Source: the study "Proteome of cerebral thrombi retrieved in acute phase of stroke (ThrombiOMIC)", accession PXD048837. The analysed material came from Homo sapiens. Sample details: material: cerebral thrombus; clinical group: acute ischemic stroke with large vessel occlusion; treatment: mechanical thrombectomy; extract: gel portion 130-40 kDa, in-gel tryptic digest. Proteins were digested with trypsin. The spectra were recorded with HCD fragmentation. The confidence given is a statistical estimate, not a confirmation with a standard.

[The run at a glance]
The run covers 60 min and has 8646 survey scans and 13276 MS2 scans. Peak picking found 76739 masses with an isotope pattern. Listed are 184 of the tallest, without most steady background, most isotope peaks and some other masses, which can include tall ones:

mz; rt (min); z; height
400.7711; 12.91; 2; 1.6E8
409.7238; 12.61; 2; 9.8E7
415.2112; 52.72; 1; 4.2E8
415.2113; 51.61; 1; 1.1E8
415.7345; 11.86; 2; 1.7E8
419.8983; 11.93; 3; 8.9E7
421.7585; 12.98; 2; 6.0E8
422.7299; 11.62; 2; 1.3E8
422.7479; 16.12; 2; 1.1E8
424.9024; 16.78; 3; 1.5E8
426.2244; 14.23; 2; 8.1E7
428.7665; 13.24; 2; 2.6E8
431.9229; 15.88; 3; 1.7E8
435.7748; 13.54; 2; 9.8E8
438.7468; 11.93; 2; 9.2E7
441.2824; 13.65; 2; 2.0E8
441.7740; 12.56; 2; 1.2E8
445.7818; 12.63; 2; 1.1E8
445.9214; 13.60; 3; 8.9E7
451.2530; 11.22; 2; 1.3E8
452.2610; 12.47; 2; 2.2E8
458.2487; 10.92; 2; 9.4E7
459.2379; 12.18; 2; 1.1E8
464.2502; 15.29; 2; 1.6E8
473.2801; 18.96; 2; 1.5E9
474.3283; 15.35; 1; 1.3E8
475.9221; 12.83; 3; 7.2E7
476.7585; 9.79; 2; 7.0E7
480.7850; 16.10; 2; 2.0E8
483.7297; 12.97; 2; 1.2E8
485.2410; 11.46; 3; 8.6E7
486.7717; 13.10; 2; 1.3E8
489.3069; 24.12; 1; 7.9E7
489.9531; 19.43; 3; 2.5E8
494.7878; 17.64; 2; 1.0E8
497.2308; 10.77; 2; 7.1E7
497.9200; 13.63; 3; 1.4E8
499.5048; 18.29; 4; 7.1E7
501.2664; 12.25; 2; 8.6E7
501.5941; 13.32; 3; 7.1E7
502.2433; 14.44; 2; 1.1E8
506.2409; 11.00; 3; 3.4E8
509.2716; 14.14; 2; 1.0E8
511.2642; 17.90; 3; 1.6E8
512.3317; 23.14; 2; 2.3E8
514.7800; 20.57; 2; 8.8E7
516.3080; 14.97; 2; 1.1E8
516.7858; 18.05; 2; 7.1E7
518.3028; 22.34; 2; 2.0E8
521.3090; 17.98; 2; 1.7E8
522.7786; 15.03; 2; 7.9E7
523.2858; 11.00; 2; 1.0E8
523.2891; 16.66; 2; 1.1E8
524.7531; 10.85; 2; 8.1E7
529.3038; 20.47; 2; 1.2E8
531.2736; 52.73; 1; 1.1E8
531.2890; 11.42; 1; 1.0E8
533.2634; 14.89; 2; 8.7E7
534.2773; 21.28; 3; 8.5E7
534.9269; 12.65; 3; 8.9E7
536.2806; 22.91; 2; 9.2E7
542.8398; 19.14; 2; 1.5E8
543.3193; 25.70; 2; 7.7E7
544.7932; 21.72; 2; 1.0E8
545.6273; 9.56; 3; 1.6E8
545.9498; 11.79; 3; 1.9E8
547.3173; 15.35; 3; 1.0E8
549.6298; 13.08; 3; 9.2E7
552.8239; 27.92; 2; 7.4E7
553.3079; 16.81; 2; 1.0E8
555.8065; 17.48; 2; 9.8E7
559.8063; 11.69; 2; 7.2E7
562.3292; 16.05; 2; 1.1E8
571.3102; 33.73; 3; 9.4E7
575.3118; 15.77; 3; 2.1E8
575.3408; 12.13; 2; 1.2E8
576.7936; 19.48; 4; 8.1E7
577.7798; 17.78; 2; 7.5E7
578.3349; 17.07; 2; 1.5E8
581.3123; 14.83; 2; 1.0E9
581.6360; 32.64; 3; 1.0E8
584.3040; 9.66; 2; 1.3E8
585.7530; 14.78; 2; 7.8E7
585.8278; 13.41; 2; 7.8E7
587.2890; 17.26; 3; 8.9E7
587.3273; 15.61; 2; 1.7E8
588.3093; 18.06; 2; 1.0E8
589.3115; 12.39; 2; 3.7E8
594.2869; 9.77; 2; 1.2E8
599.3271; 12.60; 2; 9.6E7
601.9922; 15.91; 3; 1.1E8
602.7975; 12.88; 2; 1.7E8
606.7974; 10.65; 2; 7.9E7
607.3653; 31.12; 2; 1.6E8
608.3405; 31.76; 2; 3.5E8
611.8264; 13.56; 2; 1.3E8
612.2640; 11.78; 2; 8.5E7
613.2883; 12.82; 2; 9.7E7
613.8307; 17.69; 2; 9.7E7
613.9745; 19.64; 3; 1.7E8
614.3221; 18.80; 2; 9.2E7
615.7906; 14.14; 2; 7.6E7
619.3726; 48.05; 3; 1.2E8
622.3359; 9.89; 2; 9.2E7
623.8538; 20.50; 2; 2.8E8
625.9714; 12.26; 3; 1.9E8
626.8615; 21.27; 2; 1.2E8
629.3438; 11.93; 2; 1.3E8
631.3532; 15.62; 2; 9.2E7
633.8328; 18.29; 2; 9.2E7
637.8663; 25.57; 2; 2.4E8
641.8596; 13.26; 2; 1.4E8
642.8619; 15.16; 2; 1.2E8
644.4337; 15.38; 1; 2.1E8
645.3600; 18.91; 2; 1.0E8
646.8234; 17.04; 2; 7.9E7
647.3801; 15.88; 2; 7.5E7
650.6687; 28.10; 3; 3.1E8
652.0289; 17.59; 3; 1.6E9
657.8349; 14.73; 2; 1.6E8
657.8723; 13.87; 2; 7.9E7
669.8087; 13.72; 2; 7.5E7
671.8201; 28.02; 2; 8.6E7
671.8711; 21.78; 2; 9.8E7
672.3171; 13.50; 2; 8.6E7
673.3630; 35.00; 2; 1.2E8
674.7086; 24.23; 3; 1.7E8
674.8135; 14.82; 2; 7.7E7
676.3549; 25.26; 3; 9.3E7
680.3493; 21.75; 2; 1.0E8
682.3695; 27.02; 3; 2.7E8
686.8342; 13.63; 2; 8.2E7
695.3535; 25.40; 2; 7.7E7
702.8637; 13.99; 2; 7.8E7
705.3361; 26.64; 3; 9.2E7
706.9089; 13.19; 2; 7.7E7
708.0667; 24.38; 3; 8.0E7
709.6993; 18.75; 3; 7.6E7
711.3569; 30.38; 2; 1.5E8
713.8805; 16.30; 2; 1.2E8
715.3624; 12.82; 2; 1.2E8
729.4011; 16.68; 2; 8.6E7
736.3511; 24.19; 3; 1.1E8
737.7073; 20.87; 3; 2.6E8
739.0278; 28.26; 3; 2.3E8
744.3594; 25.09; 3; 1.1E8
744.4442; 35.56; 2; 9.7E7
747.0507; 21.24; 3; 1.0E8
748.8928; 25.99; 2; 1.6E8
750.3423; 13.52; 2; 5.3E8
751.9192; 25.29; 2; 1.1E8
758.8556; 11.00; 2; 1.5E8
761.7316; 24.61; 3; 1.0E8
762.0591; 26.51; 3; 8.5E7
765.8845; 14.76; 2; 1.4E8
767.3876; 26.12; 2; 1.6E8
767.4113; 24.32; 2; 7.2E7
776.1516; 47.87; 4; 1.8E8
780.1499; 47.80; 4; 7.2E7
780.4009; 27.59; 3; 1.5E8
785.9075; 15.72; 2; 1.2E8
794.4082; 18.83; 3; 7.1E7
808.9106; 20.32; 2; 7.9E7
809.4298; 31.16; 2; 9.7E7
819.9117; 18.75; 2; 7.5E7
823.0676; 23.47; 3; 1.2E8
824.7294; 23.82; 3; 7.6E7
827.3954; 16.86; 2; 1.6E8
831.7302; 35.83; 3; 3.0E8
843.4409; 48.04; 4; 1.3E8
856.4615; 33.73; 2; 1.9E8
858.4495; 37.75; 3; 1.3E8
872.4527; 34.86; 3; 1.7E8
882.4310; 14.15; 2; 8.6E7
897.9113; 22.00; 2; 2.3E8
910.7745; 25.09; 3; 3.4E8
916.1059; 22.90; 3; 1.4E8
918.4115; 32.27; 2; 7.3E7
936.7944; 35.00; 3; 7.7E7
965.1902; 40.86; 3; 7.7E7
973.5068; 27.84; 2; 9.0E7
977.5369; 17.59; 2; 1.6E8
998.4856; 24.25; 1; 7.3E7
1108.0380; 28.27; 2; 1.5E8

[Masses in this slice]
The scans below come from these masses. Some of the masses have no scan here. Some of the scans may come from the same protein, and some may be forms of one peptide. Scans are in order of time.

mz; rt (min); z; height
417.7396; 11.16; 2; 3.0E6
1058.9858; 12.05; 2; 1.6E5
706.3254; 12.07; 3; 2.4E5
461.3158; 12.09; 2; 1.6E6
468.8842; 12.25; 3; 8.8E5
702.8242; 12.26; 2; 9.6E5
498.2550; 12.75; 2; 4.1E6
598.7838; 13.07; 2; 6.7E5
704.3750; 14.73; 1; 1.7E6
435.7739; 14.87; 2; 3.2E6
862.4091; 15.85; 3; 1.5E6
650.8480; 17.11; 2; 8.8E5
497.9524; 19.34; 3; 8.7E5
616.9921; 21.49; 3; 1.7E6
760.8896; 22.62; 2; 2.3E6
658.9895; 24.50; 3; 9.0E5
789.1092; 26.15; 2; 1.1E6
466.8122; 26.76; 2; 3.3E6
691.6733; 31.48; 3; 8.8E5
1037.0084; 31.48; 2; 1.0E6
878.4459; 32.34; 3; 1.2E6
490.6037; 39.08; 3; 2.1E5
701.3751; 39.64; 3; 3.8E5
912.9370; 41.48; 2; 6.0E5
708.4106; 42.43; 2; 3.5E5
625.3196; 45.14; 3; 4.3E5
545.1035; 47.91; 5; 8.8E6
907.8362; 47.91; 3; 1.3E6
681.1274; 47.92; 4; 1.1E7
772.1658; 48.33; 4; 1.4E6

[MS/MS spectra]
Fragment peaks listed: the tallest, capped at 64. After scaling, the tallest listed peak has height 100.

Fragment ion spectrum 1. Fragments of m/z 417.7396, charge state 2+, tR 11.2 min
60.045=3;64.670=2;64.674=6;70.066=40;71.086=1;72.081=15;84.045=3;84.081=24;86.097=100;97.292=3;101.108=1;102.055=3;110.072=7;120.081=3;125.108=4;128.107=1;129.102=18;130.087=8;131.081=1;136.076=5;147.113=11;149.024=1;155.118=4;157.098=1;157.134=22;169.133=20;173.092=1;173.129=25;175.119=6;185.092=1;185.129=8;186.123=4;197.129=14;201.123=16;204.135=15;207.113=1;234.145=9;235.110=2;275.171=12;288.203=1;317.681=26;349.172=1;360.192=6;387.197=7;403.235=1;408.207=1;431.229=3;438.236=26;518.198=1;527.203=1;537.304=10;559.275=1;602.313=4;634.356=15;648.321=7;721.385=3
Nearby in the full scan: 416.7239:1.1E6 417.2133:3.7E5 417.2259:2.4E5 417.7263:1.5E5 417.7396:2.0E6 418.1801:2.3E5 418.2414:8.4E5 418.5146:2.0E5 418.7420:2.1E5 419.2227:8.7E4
Annotation:
ion	m/z
y1 +K	147.113
y2 +G	204.135
y3 +A	275.171
y4 +Y	438.236
y5 +V	537.304
y6 +P	634.356
y6^2	317.681
y7 +S	721.385
b2 +LS	201.123
y1-H2O	129.102
y1-NH3	130.087
y2-H2O	186.123
a2	173.129
internal SP-CO	157.098
internal PV-CO	169.133
internal SP	185.092
internal PV	197.129
internal YA-CO	207.113
internal YA	235.110
internal PVY	360.192
internal PVYA	431.229
imm. S	60.045
imm. P	70.066
imm. V	72.081
imm. K-NH3	84.081
imm. L/I	86.097
imm. K	101.108
imm. Y	136.076
Sequence: LSPVYAGK
Reliability: 0.99
Source protein: von Willebrand factor (VWF, P04275)

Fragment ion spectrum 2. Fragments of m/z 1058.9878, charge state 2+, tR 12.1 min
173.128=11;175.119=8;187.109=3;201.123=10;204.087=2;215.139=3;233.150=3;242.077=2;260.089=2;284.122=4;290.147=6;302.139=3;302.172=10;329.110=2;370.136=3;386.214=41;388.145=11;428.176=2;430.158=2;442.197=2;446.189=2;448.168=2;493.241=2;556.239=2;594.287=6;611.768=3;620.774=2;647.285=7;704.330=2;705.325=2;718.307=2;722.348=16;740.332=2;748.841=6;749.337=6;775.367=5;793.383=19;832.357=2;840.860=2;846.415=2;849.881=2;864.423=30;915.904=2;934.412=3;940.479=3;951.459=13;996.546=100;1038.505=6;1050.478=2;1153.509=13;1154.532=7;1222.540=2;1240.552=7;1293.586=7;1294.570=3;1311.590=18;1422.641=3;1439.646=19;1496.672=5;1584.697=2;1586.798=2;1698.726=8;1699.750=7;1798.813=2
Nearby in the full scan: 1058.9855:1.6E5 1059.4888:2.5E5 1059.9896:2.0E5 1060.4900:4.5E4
Annotation:
ion	m/z
y2 +LT	233.150
b5	493.241
b6 +T	594.287
b7 +Q	722.348
b8 +A	793.383
b9 +A	864.423
b10 +S	951.459
b11 +S	1038.505
b12 +D	1153.509
b13 +S	1240.552
b13^2	620.774
b14 +A	1311.590
b15 +Q	1439.646
b16 +G	1496.672
b16^2	748.841
b18 +SD	1698.726
y2-H2O	215.139
y3-H2O	302.172
b7-H2O	704.330
b7-NH3	705.325
b8-H2O	775.367
b9-H2O	846.415
b10-NH3	934.412
b13-H2O	1222.540
b13-H2O^2	611.768
b14-H2O	1293.586
b14-NH3	1294.570
b14-H2O^2	647.285
b15-NH3	1422.641
b16-NH3^2	740.332
b18-H2O^2	840.860
p-NH3^2	1050.478
internal SL-CO	173.128
internal VS	187.109
internal SL	201.123
internal GSD-H2O	242.077
internal GSD	260.089
internal QGSD	388.145
b16^2 M+1	749.337
Sequence: KGGSYTQAASSDSAQGSDVSLT
Reliability: 0.99
Source protein: HLA class I histocompatibility antigen, A alpha chain (HLA-A, P04439)

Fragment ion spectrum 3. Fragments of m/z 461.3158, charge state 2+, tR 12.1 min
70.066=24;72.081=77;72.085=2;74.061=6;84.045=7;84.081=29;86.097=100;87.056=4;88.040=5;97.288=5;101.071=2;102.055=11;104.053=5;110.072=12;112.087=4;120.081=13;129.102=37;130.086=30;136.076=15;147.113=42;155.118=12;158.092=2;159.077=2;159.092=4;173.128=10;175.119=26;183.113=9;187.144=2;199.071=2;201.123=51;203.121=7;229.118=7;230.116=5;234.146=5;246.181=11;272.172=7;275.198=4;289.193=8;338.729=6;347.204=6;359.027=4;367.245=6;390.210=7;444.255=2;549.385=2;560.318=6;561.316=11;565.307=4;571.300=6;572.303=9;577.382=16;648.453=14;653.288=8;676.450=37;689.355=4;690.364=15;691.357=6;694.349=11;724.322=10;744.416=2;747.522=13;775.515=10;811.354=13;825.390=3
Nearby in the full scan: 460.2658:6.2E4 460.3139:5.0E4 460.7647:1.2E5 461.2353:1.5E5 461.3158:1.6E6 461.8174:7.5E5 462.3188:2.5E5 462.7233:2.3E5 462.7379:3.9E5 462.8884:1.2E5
Annotation:
ion	m/z
y1 +K	147.113
y2 +V	246.181
b3 +PLR	367.245
b5 +PI	577.382
b5^2	289.193
b6 +V	676.450
b6^2	338.729
b7 +V	775.515
y1-H2O	129.102
y1-NH3	130.086
a5	549.385
a6	648.453
a7	747.522
imm. P	70.066
imm. V	72.081
imm. K-NH3	84.081
imm. L/I	86.097
imm. R-NH3	112.087
Sequence: PLRPIVVK
Reliability: 0.85
Source protein: cGMP-specific 3',5'-cyclic phosphodiesterase (PDE5A, O76074)

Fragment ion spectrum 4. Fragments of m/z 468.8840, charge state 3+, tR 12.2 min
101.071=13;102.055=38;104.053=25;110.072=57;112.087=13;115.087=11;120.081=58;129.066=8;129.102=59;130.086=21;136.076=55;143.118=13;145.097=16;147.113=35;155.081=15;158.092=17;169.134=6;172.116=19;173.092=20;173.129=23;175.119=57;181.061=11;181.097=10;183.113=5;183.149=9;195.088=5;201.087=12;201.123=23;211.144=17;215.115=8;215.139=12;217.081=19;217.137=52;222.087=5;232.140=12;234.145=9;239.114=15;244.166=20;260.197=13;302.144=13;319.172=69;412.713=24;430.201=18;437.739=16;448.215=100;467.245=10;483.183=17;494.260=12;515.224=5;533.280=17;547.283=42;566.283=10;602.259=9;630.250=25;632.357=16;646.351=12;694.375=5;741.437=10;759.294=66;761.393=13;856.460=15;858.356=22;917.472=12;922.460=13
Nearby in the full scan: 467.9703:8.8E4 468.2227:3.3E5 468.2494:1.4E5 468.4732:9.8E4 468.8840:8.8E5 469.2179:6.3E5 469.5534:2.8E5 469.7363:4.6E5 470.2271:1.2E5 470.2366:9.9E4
Annotation:
ion	m/z
y1 +R	175.119
y2 +G	232.140
y3 +S	319.172
y4 +E	448.215
y5 +V	547.283
y6 +V	646.351
y8 +FE	922.460
b4	483.183
b5 +F	630.250
b6 +E	759.294
b7 +V	858.356
y1-NH3	158.092
y2-NH3	215.115
y3-NH3	302.144
y4-H2O	430.201
a2	217.081
a5	602.259
internal TH	239.114
internal ETHF	515.224
imm. E	102.055
imm. H	110.072
imm. R-NH3	112.087
imm. F	120.081
Sequence: DETHFEVVESGR
Reliability: 0.99
Source protein: von Willebrand factor (VWF, P04275)

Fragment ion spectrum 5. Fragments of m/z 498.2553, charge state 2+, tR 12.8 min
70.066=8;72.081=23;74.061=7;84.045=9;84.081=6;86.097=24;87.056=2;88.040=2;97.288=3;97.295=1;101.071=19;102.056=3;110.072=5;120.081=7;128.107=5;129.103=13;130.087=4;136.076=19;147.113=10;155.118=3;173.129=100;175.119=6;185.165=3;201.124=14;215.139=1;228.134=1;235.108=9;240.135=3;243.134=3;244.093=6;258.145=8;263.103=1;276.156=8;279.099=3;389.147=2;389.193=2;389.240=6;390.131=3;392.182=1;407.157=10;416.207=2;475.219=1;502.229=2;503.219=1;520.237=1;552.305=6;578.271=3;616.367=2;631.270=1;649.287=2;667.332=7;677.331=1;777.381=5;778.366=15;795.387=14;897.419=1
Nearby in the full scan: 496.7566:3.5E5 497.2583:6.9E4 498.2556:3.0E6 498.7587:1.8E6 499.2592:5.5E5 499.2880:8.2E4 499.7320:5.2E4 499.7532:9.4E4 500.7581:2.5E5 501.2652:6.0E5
Annotation:
ion	m/z
y1 +K	147.113
y2 +E	276.156
y3 +L	389.240
y4 +Y	552.305
y5 +D	667.332
y6 +Q	795.387
b2 +TV	201.124
y1-H2O	129.103
y1-NH3	130.087
y2-H2O	258.145
y6-H2O	777.381
y6-NH3	778.366
y6-H2O^2	389.193
a1	74.061
a2	173.129
internal LE-CO	215.139
internal VQ	228.134
internal LE	243.134
internal QD	244.093
internal DY	279.099
internal DYL	392.182
internal QDY	407.157
internal QDYL	520.237
imm. V	72.081
imm. E-H2O	84.045
imm. K-NH3	84.081
imm. L/I	86.097
imm. D	88.040
imm. Q	101.071
imm. E	102.056
imm. Y	136.076
Sequence: TVQDYLEK
Reliability: 0.99
Source protein: Neutrophil collagenase (MMP8, P22894)

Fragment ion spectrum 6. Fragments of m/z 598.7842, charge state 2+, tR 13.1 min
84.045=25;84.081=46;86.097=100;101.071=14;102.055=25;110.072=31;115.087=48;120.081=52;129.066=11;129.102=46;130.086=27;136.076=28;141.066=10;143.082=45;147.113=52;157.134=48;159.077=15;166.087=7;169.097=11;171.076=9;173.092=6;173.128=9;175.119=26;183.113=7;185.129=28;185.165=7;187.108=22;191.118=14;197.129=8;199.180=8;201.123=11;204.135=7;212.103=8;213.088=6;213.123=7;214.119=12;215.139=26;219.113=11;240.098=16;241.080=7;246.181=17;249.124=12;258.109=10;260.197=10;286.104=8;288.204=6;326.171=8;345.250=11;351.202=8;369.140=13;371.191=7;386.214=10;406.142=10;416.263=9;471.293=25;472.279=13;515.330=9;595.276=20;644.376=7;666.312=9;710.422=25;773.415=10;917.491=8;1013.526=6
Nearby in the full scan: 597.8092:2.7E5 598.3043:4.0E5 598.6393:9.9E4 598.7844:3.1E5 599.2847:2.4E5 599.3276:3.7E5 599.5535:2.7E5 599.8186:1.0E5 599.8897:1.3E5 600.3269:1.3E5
Annotation:
ion	m/z
y1 +R	175.119
y3 +IQ	416.263
y4 +V	515.330
y5 +E	644.376
y6 +E	773.415
b3-H2O	406.142
a1	102.055
a2	249.124
imm. E-H2O	84.045
imm. L/I	86.097
imm. Q	101.071
imm. F	120.081
Sequence: EFM[+15.9949]EEVIQR
Reliability: 0.99
Source protein: von Willebrand factor (VWF, P04275)

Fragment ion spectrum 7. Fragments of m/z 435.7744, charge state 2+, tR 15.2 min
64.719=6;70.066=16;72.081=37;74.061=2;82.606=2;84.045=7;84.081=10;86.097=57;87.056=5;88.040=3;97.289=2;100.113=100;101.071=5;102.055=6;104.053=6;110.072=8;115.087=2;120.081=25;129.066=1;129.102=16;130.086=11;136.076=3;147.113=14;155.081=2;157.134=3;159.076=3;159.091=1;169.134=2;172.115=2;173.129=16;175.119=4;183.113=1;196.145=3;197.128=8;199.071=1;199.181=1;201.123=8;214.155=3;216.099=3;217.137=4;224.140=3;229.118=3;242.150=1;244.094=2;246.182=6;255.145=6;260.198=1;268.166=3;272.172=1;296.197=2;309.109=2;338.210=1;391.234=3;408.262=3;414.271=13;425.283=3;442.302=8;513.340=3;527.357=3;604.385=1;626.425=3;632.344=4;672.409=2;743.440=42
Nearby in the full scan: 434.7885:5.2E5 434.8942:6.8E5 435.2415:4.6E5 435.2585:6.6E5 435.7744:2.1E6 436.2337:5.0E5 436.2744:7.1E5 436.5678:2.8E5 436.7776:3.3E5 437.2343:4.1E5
Annotation: nothing assigned
Sequence: none found

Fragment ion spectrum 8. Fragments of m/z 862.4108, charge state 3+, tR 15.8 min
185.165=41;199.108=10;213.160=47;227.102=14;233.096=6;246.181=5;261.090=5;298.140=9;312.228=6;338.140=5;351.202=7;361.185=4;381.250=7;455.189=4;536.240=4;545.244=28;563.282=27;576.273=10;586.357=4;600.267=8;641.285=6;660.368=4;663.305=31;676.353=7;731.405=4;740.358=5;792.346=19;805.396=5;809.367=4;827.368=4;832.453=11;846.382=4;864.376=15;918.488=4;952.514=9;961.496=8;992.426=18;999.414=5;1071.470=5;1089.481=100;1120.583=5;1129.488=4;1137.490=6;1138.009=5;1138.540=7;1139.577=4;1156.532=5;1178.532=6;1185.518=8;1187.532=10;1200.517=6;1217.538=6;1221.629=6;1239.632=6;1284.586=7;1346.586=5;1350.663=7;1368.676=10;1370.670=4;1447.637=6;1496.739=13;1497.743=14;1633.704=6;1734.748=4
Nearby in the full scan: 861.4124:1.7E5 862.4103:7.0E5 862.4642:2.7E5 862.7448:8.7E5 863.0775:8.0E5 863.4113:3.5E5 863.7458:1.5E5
Annotation:
ion	m/z
y3 +ADR	361.185
y5 +SQ	576.273
y6 +S	663.305
y7 +E	792.346
y9 +EA	992.426
y10 +P	1089.481
y10^2	545.244
y11 +Q	1217.538
y12 +E	1346.586
y13 +T	1447.637
y14 +W	1633.704
y15 +T	1734.748
y20^2	1137.490
b2 +VL	213.160
b3 +V	312.228
b9	952.514
b11 +WT	1239.632
b12 +E	1368.676
b13 +Q	1496.739
y10-H2O	1071.470
y10-H2O^2	536.240
y11-NH3	1200.517
y11-H2O^2	600.267
y21-NH3^2	1178.532
b4-H2O	381.250
b10-H2O	1120.583
b11-H2O	1221.629
b12-H2O	1350.663
b13-NH3^2	740.358
a2	185.165
internal PE-CO	199.108
internal PE	227.102
internal PEA	298.140
internal SEHT	455.189
b13 M+1	1497.743
Sequence: VLVSVSEHTWTEQPEAESSQADR
Reliability: 0.99
Source protein: Ankyrin-1 (ANK1, P16157)

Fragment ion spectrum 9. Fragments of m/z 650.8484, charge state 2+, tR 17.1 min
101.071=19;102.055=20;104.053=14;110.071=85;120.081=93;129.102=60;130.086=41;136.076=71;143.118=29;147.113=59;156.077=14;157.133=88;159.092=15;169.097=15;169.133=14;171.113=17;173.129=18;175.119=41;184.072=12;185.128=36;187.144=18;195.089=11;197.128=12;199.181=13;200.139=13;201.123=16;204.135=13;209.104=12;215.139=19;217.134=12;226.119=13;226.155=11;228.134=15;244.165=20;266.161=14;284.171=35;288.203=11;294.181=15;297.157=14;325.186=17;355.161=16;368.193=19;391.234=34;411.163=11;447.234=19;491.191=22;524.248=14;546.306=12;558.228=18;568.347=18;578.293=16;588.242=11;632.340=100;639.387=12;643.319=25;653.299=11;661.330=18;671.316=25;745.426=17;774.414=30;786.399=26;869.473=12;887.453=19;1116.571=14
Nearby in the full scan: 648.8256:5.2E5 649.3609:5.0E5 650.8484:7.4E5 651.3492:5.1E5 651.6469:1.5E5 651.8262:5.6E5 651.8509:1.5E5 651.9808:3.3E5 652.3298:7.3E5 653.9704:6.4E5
Annotation:
ion	m/z
y1 +K	147.113
y2 +H	284.171
y3 +Y	447.234
y4 +V	546.306
y5 +D	661.330
y6 +I	774.414
y9 +NS[+27.9949]I	1116.571
b2 +AL	185.128
y1-H2O	129.102
y1-NH3	130.086
y2-H2O	266.161
y5-H2O	643.319
a2	157.133
imm. H	110.071
imm. Y	136.076
Sequence: ALNS[+27.9949]IIDVYHK
Reliability: 0.60
Source protein: Protein S100-A8 (S100A8, P05109), if the peptide is right

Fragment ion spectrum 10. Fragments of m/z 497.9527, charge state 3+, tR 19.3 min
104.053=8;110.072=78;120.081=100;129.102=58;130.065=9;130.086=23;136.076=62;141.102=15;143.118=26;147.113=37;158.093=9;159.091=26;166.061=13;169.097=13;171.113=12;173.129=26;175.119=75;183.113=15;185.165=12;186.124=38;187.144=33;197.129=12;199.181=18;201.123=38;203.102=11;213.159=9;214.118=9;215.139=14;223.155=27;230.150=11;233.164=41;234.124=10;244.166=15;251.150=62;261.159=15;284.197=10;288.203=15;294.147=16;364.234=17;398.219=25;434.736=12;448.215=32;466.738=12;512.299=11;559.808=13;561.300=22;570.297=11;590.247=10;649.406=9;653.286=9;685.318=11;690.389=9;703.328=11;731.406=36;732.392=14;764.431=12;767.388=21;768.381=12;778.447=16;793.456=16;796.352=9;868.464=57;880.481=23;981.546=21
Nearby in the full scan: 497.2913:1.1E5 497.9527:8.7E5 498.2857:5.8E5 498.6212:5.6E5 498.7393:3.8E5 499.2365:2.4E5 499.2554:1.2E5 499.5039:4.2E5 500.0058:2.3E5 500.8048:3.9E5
Annotation:
ion	m/z
y1 +R	175.119
y4 +SAD	448.215
y5 +I	561.300
y7 +GL	731.406
y8 +H	868.464
y8^2	434.736
y9 +I	981.546
y10^2 +H	559.808
b2 +IF	261.159
y1-NH3	158.093
a2	233.164
internal GLI	284.197
internal LHI	364.234
internal FLH	398.219
imm. H	110.072
imm. F	120.081
Sequence: IFLHIHGLISADR
Reliability: 0.99
Source protein: cGMP-specific 3',5'-cyclic phosphodiesterase (PDE5A, O76074)

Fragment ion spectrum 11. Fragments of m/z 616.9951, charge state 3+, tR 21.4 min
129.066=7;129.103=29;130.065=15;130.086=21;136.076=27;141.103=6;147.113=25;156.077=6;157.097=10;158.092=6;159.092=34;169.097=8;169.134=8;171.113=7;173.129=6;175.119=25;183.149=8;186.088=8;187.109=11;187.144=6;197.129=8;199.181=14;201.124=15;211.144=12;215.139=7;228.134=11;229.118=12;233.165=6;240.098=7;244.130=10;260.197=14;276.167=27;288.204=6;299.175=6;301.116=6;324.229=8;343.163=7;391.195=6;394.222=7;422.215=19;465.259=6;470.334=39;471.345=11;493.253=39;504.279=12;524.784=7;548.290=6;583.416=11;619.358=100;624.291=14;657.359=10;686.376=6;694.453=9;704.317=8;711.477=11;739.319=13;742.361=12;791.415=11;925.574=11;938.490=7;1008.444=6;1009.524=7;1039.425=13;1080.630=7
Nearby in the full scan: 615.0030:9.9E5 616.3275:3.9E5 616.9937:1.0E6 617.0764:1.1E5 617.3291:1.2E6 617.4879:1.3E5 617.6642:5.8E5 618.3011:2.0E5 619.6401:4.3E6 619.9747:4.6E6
Annotation:
ion	m/z
y1 +K	147.113
y2 +L	260.197
y3^2 +L	187.144
y4 +P	470.334
y5 +L	583.416
y6 +Q	711.477
y8 +DV	925.574
b5	422.215
b6 +A	493.253
b7 +M	624.291
b8 +D	739.319
b11 +GQD	1039.425
y1-H2O	129.103
y1-NH3	130.086
y6-NH3	694.453
a5	394.222
a6	465.259
internal GAG	186.088
internal AGV	228.134
internal DGQ	301.116
internal LPL	324.229
internal QDV	343.163
Sequence: HGAGVAMDGQDVQLPLLK
Reliability: 0.99
Source protein: von Willebrand factor (VWF, P04275)

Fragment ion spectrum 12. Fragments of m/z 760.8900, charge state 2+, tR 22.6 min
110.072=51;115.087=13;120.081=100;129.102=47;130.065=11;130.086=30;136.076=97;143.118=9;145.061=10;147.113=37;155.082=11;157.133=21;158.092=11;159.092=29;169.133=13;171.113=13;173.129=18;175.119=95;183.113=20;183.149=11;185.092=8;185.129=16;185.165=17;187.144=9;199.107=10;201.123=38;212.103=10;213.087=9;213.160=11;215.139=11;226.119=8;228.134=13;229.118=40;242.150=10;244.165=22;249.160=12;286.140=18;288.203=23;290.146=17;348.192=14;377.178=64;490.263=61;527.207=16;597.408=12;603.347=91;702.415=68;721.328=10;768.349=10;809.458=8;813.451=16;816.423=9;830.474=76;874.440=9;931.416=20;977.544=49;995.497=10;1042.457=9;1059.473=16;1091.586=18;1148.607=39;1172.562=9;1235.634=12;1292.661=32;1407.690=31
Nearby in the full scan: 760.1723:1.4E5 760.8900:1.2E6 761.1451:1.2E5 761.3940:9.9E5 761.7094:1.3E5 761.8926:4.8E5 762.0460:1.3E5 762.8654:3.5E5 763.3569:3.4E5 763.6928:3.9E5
Annotation:
ion	m/z
y1 +R	175.119
y2 +D	290.146
y3 +S	377.178
y4 +L	490.263
y5 +L	603.347
y6 +V	702.415
y7 +Q	830.474
y8 +F	977.544
y9 +N	1091.586
y10 +G	1148.607
y11 +S	1235.634
y12 +G	1292.661
y13 +D	1407.690
b2 +ID	229.118
b3 +G	286.140
y1-NH3	158.092
y7-NH3	813.451
b6-NH3	527.207
a2	201.123
internal GS	145.061
internal VL-CO	185.165
internal VL	213.160
internal QV	228.134
imm. F	120.081
Sequence: IDGSGNFQVLLSDR
Reliability: 0.99
Source protein: von Willebrand factor (VWF, P04275)

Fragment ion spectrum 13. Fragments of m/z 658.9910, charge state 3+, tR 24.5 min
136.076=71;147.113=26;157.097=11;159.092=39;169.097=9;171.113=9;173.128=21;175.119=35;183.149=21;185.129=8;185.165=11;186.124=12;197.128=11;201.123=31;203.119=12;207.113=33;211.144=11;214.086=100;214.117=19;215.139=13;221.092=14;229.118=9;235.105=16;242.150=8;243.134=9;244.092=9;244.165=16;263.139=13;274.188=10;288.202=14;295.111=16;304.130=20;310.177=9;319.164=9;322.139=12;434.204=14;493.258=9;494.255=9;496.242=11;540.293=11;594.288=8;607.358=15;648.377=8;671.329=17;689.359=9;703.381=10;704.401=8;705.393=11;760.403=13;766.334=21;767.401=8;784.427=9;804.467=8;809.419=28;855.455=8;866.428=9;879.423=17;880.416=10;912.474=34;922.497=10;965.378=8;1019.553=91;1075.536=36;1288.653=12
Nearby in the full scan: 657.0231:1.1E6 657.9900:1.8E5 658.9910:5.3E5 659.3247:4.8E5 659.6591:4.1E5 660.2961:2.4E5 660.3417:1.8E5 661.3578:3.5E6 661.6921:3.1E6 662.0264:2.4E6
Annotation:
ion	m/z
y1 +R	175.119
y2 +V	274.188
y4 +HE	540.293
y5 +M	671.329
y7 +AI	855.455
y8 +G	912.474
y9 +Y	1075.536
y11 +NV	1288.653
b2 +VG	157.097
b3 +G	214.117
a3	186.124
internal GAI	242.150
internal NVYG	434.204
imm. Y	136.076
Sequence: VGGNMEVNVYGAIMHEVR
Reliability: 0.99
Source protein: von Willebrand factor (VWF, P04275)

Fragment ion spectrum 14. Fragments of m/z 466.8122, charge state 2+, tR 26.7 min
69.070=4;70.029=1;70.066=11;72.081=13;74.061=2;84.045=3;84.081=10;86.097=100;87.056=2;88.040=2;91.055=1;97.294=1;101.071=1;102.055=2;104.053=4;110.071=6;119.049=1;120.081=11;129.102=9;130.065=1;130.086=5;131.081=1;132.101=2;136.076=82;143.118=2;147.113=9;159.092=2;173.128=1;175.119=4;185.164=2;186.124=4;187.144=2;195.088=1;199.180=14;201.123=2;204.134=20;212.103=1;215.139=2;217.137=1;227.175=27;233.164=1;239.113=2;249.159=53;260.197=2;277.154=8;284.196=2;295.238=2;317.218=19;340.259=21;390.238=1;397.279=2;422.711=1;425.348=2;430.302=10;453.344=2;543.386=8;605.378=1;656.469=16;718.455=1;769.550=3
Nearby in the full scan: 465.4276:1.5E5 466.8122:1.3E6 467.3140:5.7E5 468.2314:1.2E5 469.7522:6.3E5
Annotation:
ion	m/z
y1 +K	147.113
y2 +G	204.134
y3 +L	317.218
y4 +L	430.302
y5 +L	543.386
y6 +I	656.469
y7 +I	769.550
b2 +YI	277.154
b3 +I	390.238
y1-H2O	129.102
y1-NH3	130.086
y2-H2O	186.124
a2	249.159
internal II-CO	199.180
internal II	227.175
internal LLG	284.196
internal IIL	340.259
internal LLLG	397.279
internal IILL	453.344
imm. K-NH3	84.081
imm. L/I	86.097
imm. Y	136.076
Sequence: YIILLLGK
Reliability: 0.99
Source protein: von Willebrand factor (VWF, P04275)

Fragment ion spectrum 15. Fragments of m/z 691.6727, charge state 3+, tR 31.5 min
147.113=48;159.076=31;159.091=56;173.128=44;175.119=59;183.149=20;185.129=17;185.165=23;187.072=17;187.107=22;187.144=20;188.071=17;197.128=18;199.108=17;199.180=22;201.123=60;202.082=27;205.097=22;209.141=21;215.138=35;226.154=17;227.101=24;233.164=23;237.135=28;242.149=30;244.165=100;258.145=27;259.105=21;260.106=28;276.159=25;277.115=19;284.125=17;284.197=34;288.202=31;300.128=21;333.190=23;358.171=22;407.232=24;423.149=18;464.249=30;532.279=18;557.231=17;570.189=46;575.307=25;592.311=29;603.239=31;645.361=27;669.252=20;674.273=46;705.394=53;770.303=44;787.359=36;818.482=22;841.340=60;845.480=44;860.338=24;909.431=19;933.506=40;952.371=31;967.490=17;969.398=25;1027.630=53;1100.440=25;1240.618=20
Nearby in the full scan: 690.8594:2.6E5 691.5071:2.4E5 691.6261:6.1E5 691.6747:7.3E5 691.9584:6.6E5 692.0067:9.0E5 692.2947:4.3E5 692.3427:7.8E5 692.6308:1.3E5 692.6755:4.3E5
Annotation:
ion	m/z
y1 +K	147.113
y2 +P	244.165
y3 +Y	407.232
y4 +G	464.249
y5 +Q	592.311
y6 +L	705.394
y7 +I	818.482
y8 +D	933.506
y11 +SGY	1240.618
b3 +GNQ	300.128
y2-H2O	226.154
internal LSG	258.145
internal SGYD	423.149
imm. W	159.091
Sequence: GNQYWALSGYDILQGYPK
Reliability: 0.99
Source protein: Neutrophil collagenase (MMP8, P22894)

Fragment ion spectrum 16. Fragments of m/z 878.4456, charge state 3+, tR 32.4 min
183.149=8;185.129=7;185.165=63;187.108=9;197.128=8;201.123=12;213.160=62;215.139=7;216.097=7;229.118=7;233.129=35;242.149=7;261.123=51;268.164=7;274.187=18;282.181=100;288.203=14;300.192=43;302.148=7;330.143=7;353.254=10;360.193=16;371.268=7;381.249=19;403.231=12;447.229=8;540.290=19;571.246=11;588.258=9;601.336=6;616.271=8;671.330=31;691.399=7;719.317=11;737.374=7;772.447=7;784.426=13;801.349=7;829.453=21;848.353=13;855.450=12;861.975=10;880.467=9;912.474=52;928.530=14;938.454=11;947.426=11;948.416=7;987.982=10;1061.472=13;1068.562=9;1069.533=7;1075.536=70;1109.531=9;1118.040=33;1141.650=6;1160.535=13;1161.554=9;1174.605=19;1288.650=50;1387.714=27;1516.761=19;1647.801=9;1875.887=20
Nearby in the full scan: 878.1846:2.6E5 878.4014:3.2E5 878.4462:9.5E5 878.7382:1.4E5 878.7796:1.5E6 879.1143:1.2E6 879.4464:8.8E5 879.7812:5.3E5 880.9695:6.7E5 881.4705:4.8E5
Against scan 13, the neutral mass is about 658.36 Da heavier. The peaks in common include scan 13's y2, y4, y5, y7, y8, y9 and y11.
Annotation:
ion	m/z
y2 +VR	274.187
y3 +E	403.231
y4 +H	540.290
y5 +M	671.330
y7 +AI	855.450
y8 +G	912.474
y9 +Y	1075.536
y10 +V	1174.605
y11 +N	1288.650
y12 +V	1387.714
y13 +E	1516.761
y14 +M	1647.801
y17 +GGN	1875.887
y17^2	938.454
y18^2 +V	987.982
y20^2 +PY	1118.040
b2 +LV	213.160
b3 +S	300.192
y20-NH3^2	1109.531
b3-H2O	282.181
b4-H2O	381.249
a2	185.165
internal AI	185.129
internal VS	187.108
internal VP	197.128
internal EV-CO	201.123
internal EV	229.118
internal PY-CO	233.129
internal GAI	242.149
internal PY	261.123
internal VPY	360.193
Sequence: LVSVPYVGGNMEVNVYGAIMHEVR
Reliability: 0.99
Source protein: von Willebrand factor (VWF, P04275)

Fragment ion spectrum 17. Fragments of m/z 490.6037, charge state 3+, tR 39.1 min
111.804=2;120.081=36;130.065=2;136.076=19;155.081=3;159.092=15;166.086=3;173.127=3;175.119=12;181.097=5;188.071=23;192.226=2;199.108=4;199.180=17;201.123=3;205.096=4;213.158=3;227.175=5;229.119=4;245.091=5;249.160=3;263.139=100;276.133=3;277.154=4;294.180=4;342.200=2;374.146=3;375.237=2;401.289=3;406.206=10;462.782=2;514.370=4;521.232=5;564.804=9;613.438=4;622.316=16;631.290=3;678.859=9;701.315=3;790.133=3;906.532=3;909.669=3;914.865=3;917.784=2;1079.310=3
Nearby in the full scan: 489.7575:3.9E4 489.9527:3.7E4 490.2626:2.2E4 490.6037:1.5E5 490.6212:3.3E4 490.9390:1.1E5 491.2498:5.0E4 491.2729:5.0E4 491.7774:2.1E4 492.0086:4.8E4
Annotation:
ion	m/z
y1 +R	175.119
y4 +GSS	406.206
y10^2	564.804
y11^2 +D	622.316
y12^2 +L	678.859
b2 +LL	227.175
b3 +D	342.200
a2	199.180
imm. F	120.081
Sequence: LLDLVFLLDGSSR and a sodium ion in place of a proton (+21.982 Da), position not fixed by the fragments
Reliability: 0.35
Source protein: von Willebrand factor (VWF, P04275), if the peptide is right

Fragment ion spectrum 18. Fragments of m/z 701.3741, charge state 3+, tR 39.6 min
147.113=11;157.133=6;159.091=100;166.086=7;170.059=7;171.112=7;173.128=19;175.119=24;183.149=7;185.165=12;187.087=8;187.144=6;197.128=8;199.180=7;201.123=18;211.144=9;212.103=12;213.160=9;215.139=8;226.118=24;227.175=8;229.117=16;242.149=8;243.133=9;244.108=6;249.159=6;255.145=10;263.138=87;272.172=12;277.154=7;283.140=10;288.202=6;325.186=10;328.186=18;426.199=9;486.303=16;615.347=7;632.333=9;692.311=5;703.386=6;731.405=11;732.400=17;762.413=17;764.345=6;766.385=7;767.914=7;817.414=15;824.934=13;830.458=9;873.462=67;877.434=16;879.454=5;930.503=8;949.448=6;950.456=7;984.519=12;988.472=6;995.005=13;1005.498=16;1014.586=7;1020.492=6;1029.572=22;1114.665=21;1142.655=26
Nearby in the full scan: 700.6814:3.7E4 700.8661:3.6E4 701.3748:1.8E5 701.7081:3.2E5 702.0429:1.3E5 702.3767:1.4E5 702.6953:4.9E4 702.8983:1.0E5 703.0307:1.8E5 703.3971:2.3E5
Annotation: nothing assigned
Sequence: unknown

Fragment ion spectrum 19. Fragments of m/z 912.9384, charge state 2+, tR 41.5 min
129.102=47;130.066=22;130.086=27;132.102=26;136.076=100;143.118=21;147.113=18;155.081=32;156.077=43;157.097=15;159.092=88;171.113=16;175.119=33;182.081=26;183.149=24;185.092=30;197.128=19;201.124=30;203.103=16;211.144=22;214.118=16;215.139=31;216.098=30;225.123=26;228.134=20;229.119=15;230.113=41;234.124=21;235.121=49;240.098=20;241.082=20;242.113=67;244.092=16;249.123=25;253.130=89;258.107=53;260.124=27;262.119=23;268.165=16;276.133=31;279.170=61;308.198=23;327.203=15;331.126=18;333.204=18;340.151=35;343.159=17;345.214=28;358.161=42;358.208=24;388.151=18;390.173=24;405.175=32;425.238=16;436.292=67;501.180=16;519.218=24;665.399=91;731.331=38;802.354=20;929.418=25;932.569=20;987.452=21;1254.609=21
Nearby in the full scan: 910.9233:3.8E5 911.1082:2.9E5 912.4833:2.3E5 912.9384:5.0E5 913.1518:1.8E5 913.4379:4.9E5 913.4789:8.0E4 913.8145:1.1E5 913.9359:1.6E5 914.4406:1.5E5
Annotation:
ion	m/z
y1 +L	132.102
y2 +F	279.170
b3 +ELD	358.161
b9	929.418
b2-H2O	225.123
b3-H2O	340.151
a2	215.139
Sequence: ELDINTDGAVNFQEFL
Reliability: 0.75
Source protein: Protein S100-A8 (S100A8, P05109), if the peptide is right

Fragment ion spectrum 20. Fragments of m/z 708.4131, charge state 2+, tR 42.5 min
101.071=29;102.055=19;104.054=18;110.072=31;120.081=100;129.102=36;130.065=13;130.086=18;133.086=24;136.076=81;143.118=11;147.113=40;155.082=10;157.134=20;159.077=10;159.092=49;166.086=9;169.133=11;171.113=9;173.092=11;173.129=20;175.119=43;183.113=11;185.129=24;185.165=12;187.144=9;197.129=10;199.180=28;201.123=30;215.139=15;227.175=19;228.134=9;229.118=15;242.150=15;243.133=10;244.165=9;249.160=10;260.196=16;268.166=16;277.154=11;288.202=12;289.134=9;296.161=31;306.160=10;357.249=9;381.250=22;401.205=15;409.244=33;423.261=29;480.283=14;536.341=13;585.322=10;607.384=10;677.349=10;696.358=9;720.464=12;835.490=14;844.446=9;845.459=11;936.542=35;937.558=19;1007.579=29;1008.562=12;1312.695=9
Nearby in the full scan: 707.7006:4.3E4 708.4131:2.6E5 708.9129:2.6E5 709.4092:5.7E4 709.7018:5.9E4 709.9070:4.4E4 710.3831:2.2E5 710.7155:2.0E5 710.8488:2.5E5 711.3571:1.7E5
Annotation:
ion	m/z
y1 +K	147.113
y2 +I	260.196
y3 +Y	423.261
y4 +L	536.341
y5 +A	607.384
y6 +L	720.464
y7 +D	835.490
y8 +T	936.542
y9 +A	1007.579
b3 +[-17.0265]-QAI	296.161
b4 +L	409.244
b5 +A	480.283
b7 +TD	696.358
y1-H2O	129.102
y1-NH3	130.086
a2	155.082
a3	268.166
a4	381.250
internal LATD	401.205
imm. Q	101.071
imm. Y	136.076
Sequence: [-17.0265]-QAILATDLALYIK
Reliability: 0.99
Source protein: cGMP-specific 3',5'-cyclic phosphodiesterase (PDE5A, O76074)

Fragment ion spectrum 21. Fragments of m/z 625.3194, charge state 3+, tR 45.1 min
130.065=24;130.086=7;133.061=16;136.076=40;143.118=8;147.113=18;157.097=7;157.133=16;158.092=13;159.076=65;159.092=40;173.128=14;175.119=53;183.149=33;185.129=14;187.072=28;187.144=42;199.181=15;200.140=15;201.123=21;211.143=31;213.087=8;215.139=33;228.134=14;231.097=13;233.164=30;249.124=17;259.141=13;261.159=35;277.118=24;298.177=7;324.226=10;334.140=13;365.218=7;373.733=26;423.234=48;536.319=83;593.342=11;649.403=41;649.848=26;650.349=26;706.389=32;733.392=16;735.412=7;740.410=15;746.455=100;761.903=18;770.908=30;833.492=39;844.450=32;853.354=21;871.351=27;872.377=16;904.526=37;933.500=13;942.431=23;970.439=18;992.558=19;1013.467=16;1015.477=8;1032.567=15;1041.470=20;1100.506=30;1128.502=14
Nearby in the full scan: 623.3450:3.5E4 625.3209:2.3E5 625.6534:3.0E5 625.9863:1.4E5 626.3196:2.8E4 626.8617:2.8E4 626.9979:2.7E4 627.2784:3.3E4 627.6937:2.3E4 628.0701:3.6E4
Annotation: nothing assigned
Sequence: none found

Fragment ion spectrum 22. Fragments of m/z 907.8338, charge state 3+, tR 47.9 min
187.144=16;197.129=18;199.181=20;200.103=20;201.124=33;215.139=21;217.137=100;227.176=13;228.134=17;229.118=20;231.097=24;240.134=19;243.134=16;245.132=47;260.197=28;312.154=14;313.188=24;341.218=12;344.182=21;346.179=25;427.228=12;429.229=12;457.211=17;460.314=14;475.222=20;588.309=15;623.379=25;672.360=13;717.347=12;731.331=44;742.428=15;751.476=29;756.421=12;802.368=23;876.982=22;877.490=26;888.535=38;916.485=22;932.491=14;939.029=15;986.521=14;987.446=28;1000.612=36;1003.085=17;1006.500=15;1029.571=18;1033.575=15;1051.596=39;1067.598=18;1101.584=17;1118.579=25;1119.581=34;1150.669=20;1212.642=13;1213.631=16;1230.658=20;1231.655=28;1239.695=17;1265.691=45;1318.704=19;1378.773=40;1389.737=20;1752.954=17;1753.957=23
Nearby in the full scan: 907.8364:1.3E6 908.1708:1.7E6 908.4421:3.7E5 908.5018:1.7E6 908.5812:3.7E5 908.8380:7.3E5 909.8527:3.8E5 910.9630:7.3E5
Annotation:
ion	m/z
y2 +IK	260.197
y3^2 +L	187.144
y4 +S	460.314
y5 +Y	623.379
y6 +K	751.476
y7 +H	888.535
y8 +Y	1051.596
y9 +V	1150.669
y10 +D	1265.691
y11 +I	1378.773
y16^2	939.029
y17^2 +K	1003.085
y18^2 +E	1067.598
b2 +ML	245.132
b3 +T	346.179
b4 +E	475.222
b5 +L	588.309
b6 +E	717.347
b8 +KA	916.485
b9 +L	1029.571
b11 +NS	1230.658
b12^2 +I	672.360
b21^2	1231.655
y8-H2O	1033.575
b4-H2O	457.211
b11-H2O	1212.642
b11-NH3	1213.631
a2	217.137
internal LT-H2O	197.129
internal II-CO	199.181
internal SI	201.124
internal LT	215.139
internal II	227.176
internal LN	228.134
internal ID	229.118
internal TE	231.097
internal EL	243.134
internal LTE	344.182
internal YHK	429.229
Sequence: MLTELEKALNSIIDVYHKYSLIK
Reliability: 0.99
Source protein: Protein S100-A8 (S100A8, P05109)

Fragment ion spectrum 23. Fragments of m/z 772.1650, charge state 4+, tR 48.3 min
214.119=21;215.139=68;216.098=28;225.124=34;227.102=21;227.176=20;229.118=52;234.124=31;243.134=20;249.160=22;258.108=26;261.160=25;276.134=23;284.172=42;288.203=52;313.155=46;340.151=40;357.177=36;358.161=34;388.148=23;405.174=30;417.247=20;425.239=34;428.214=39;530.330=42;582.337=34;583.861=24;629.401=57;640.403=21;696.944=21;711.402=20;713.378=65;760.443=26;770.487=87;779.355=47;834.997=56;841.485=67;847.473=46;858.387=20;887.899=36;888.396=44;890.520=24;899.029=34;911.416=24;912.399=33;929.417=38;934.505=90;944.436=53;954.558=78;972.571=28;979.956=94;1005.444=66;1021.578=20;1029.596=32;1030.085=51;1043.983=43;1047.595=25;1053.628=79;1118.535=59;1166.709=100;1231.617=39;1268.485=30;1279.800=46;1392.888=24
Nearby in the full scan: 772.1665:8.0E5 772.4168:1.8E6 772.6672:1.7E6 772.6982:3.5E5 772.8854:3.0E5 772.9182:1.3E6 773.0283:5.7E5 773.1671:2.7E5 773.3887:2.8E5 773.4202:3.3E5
Annotation:
ion	m/z
y2 +HK	284.172
y6	582.337
y7 +M	713.378
y8 +K	841.485
y9 +I	954.558
y10 +V	1053.628
y11 +L	1166.709
y11^2	583.861
y12 +I	1279.800
y12^2	640.403
y13 +L	1392.888
y13^2	696.944
y14^2 +F	770.487
y15^2 +E	834.997
y16^2 +Q	899.029
y17^2 +F	972.571
y18^2 +N	1029.596
b2 +EL	243.134
b3 +D	358.161
b8	858.387
b9 +A	929.417
y16-NH3^2	890.520
b2-H2O	225.124
b3-H2O	340.151
b9-H2O	911.416
b9-NH3	912.399
a2	215.139
internal VN	214.119
internal NT	216.098
internal LI	227.176
internal LD	229.118
internal QE	258.108
internal FL	261.160
internal FQ	276.134
internal NTDG	388.148
Sequence: ELDINTDGAVNFQEFLILVIKMGVAAHK
Reliability: 0.99
Source protein: Protein S100-A8 (S100A8, P05109)

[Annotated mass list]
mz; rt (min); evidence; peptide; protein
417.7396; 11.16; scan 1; LSPVYAGK; VWF
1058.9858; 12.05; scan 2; KGGSYTQAASSDSAQGSDVSLT; HLA-A
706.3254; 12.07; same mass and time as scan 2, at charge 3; KGGSYTQAASSDSAQGSDVSLT; HLA-A
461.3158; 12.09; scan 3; PLRPIVVK; PDE5A
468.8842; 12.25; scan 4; DETHFEVVESGR; VWF
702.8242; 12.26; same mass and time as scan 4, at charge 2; DETHFEVVESGR; VWF
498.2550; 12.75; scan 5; TVQDYLEK; MMP8
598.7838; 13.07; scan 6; EFM[+15.9949]EEVIQR; VWF
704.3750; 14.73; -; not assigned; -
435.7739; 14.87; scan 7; not assigned; -
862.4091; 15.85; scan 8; VLVSVSEHTWTEQPEAESSQADR; ANK1
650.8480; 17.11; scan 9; ALNS[+27.9949]IIDVYHK (uncertain); S100A8, if the peptide is right
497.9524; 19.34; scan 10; IFLHIHGLISADR; PDE5A
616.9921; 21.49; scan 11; HGAGVAMDGQDVQLPLLK; VWF
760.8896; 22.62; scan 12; IDGSGNFQVLLSDR; VWF
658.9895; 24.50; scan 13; VGGNMEVNVYGAIMHEVR; VWF
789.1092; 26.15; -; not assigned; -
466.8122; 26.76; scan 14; YIILLLGK; VWF
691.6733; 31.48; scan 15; GNQYWALSGYDILQGYPK; MMP8
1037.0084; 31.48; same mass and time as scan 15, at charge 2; GNQYWALSGYDILQGYPK; MMP8
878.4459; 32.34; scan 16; LVSVPYVGGNMEVNVYGAIMHEVR; VWF
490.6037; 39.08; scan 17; LLDLVFLLDGSSR with a sodium ion in place of a proton (+21.982 Da) (unlocalised) (only a guess); VWF, if the peptide is right
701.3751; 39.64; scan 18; not assigned; -
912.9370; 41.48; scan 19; ELDINTDGAVNFQEFL (uncertain); S100A8, if the peptide is right
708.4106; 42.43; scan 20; [-17.0265]-QAILATDLALYIK; PDE5A
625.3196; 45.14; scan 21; not assigned; -
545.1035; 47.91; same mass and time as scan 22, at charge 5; MLTELEKALNSIIDVYHKYSLIK; S100A8
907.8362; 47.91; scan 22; MLTELEKALNSIIDVYHKYSLIK; S100A8
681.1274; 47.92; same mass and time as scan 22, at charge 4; MLTELEKALNSIIDVYHKYSLIK; S100A8
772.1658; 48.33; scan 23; ELDINTDGAVNFQEFLILVIKMGVAAHK; S100A8

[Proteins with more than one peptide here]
- Scans 1, 4, 6, 11, 12, 13, 14 and 16: 8 peptides of von Willebrand factor (VWF, P04275). These scans cover residues 140-153, 460-477, 512-519, 949-968, 1519-1527 and 2028-2051 of its 2813 residues. Scan 17 may belong here too.
- Scans 3, 10 and 20: 3 peptides of cGMP-specific 3',5'-cyclic phosphodiesterase (PDE5A, O76074). These scans cover residues 109-116, 172-184 and 718-730 of its 875 residues.
- Scans 5 and 15: 2 peptides of Neutrophil collagenase (MMP8, P22894). These scans cover residues 32-39 and 346-363 of its 467 residues.
- Scans 22 and 23: 2 peptides of Protein S100-A8 (S100A8, P05109). These scans cover residues 1-23 and 57-84 of its 93 residues. Scans 9 and 19 may belong here too.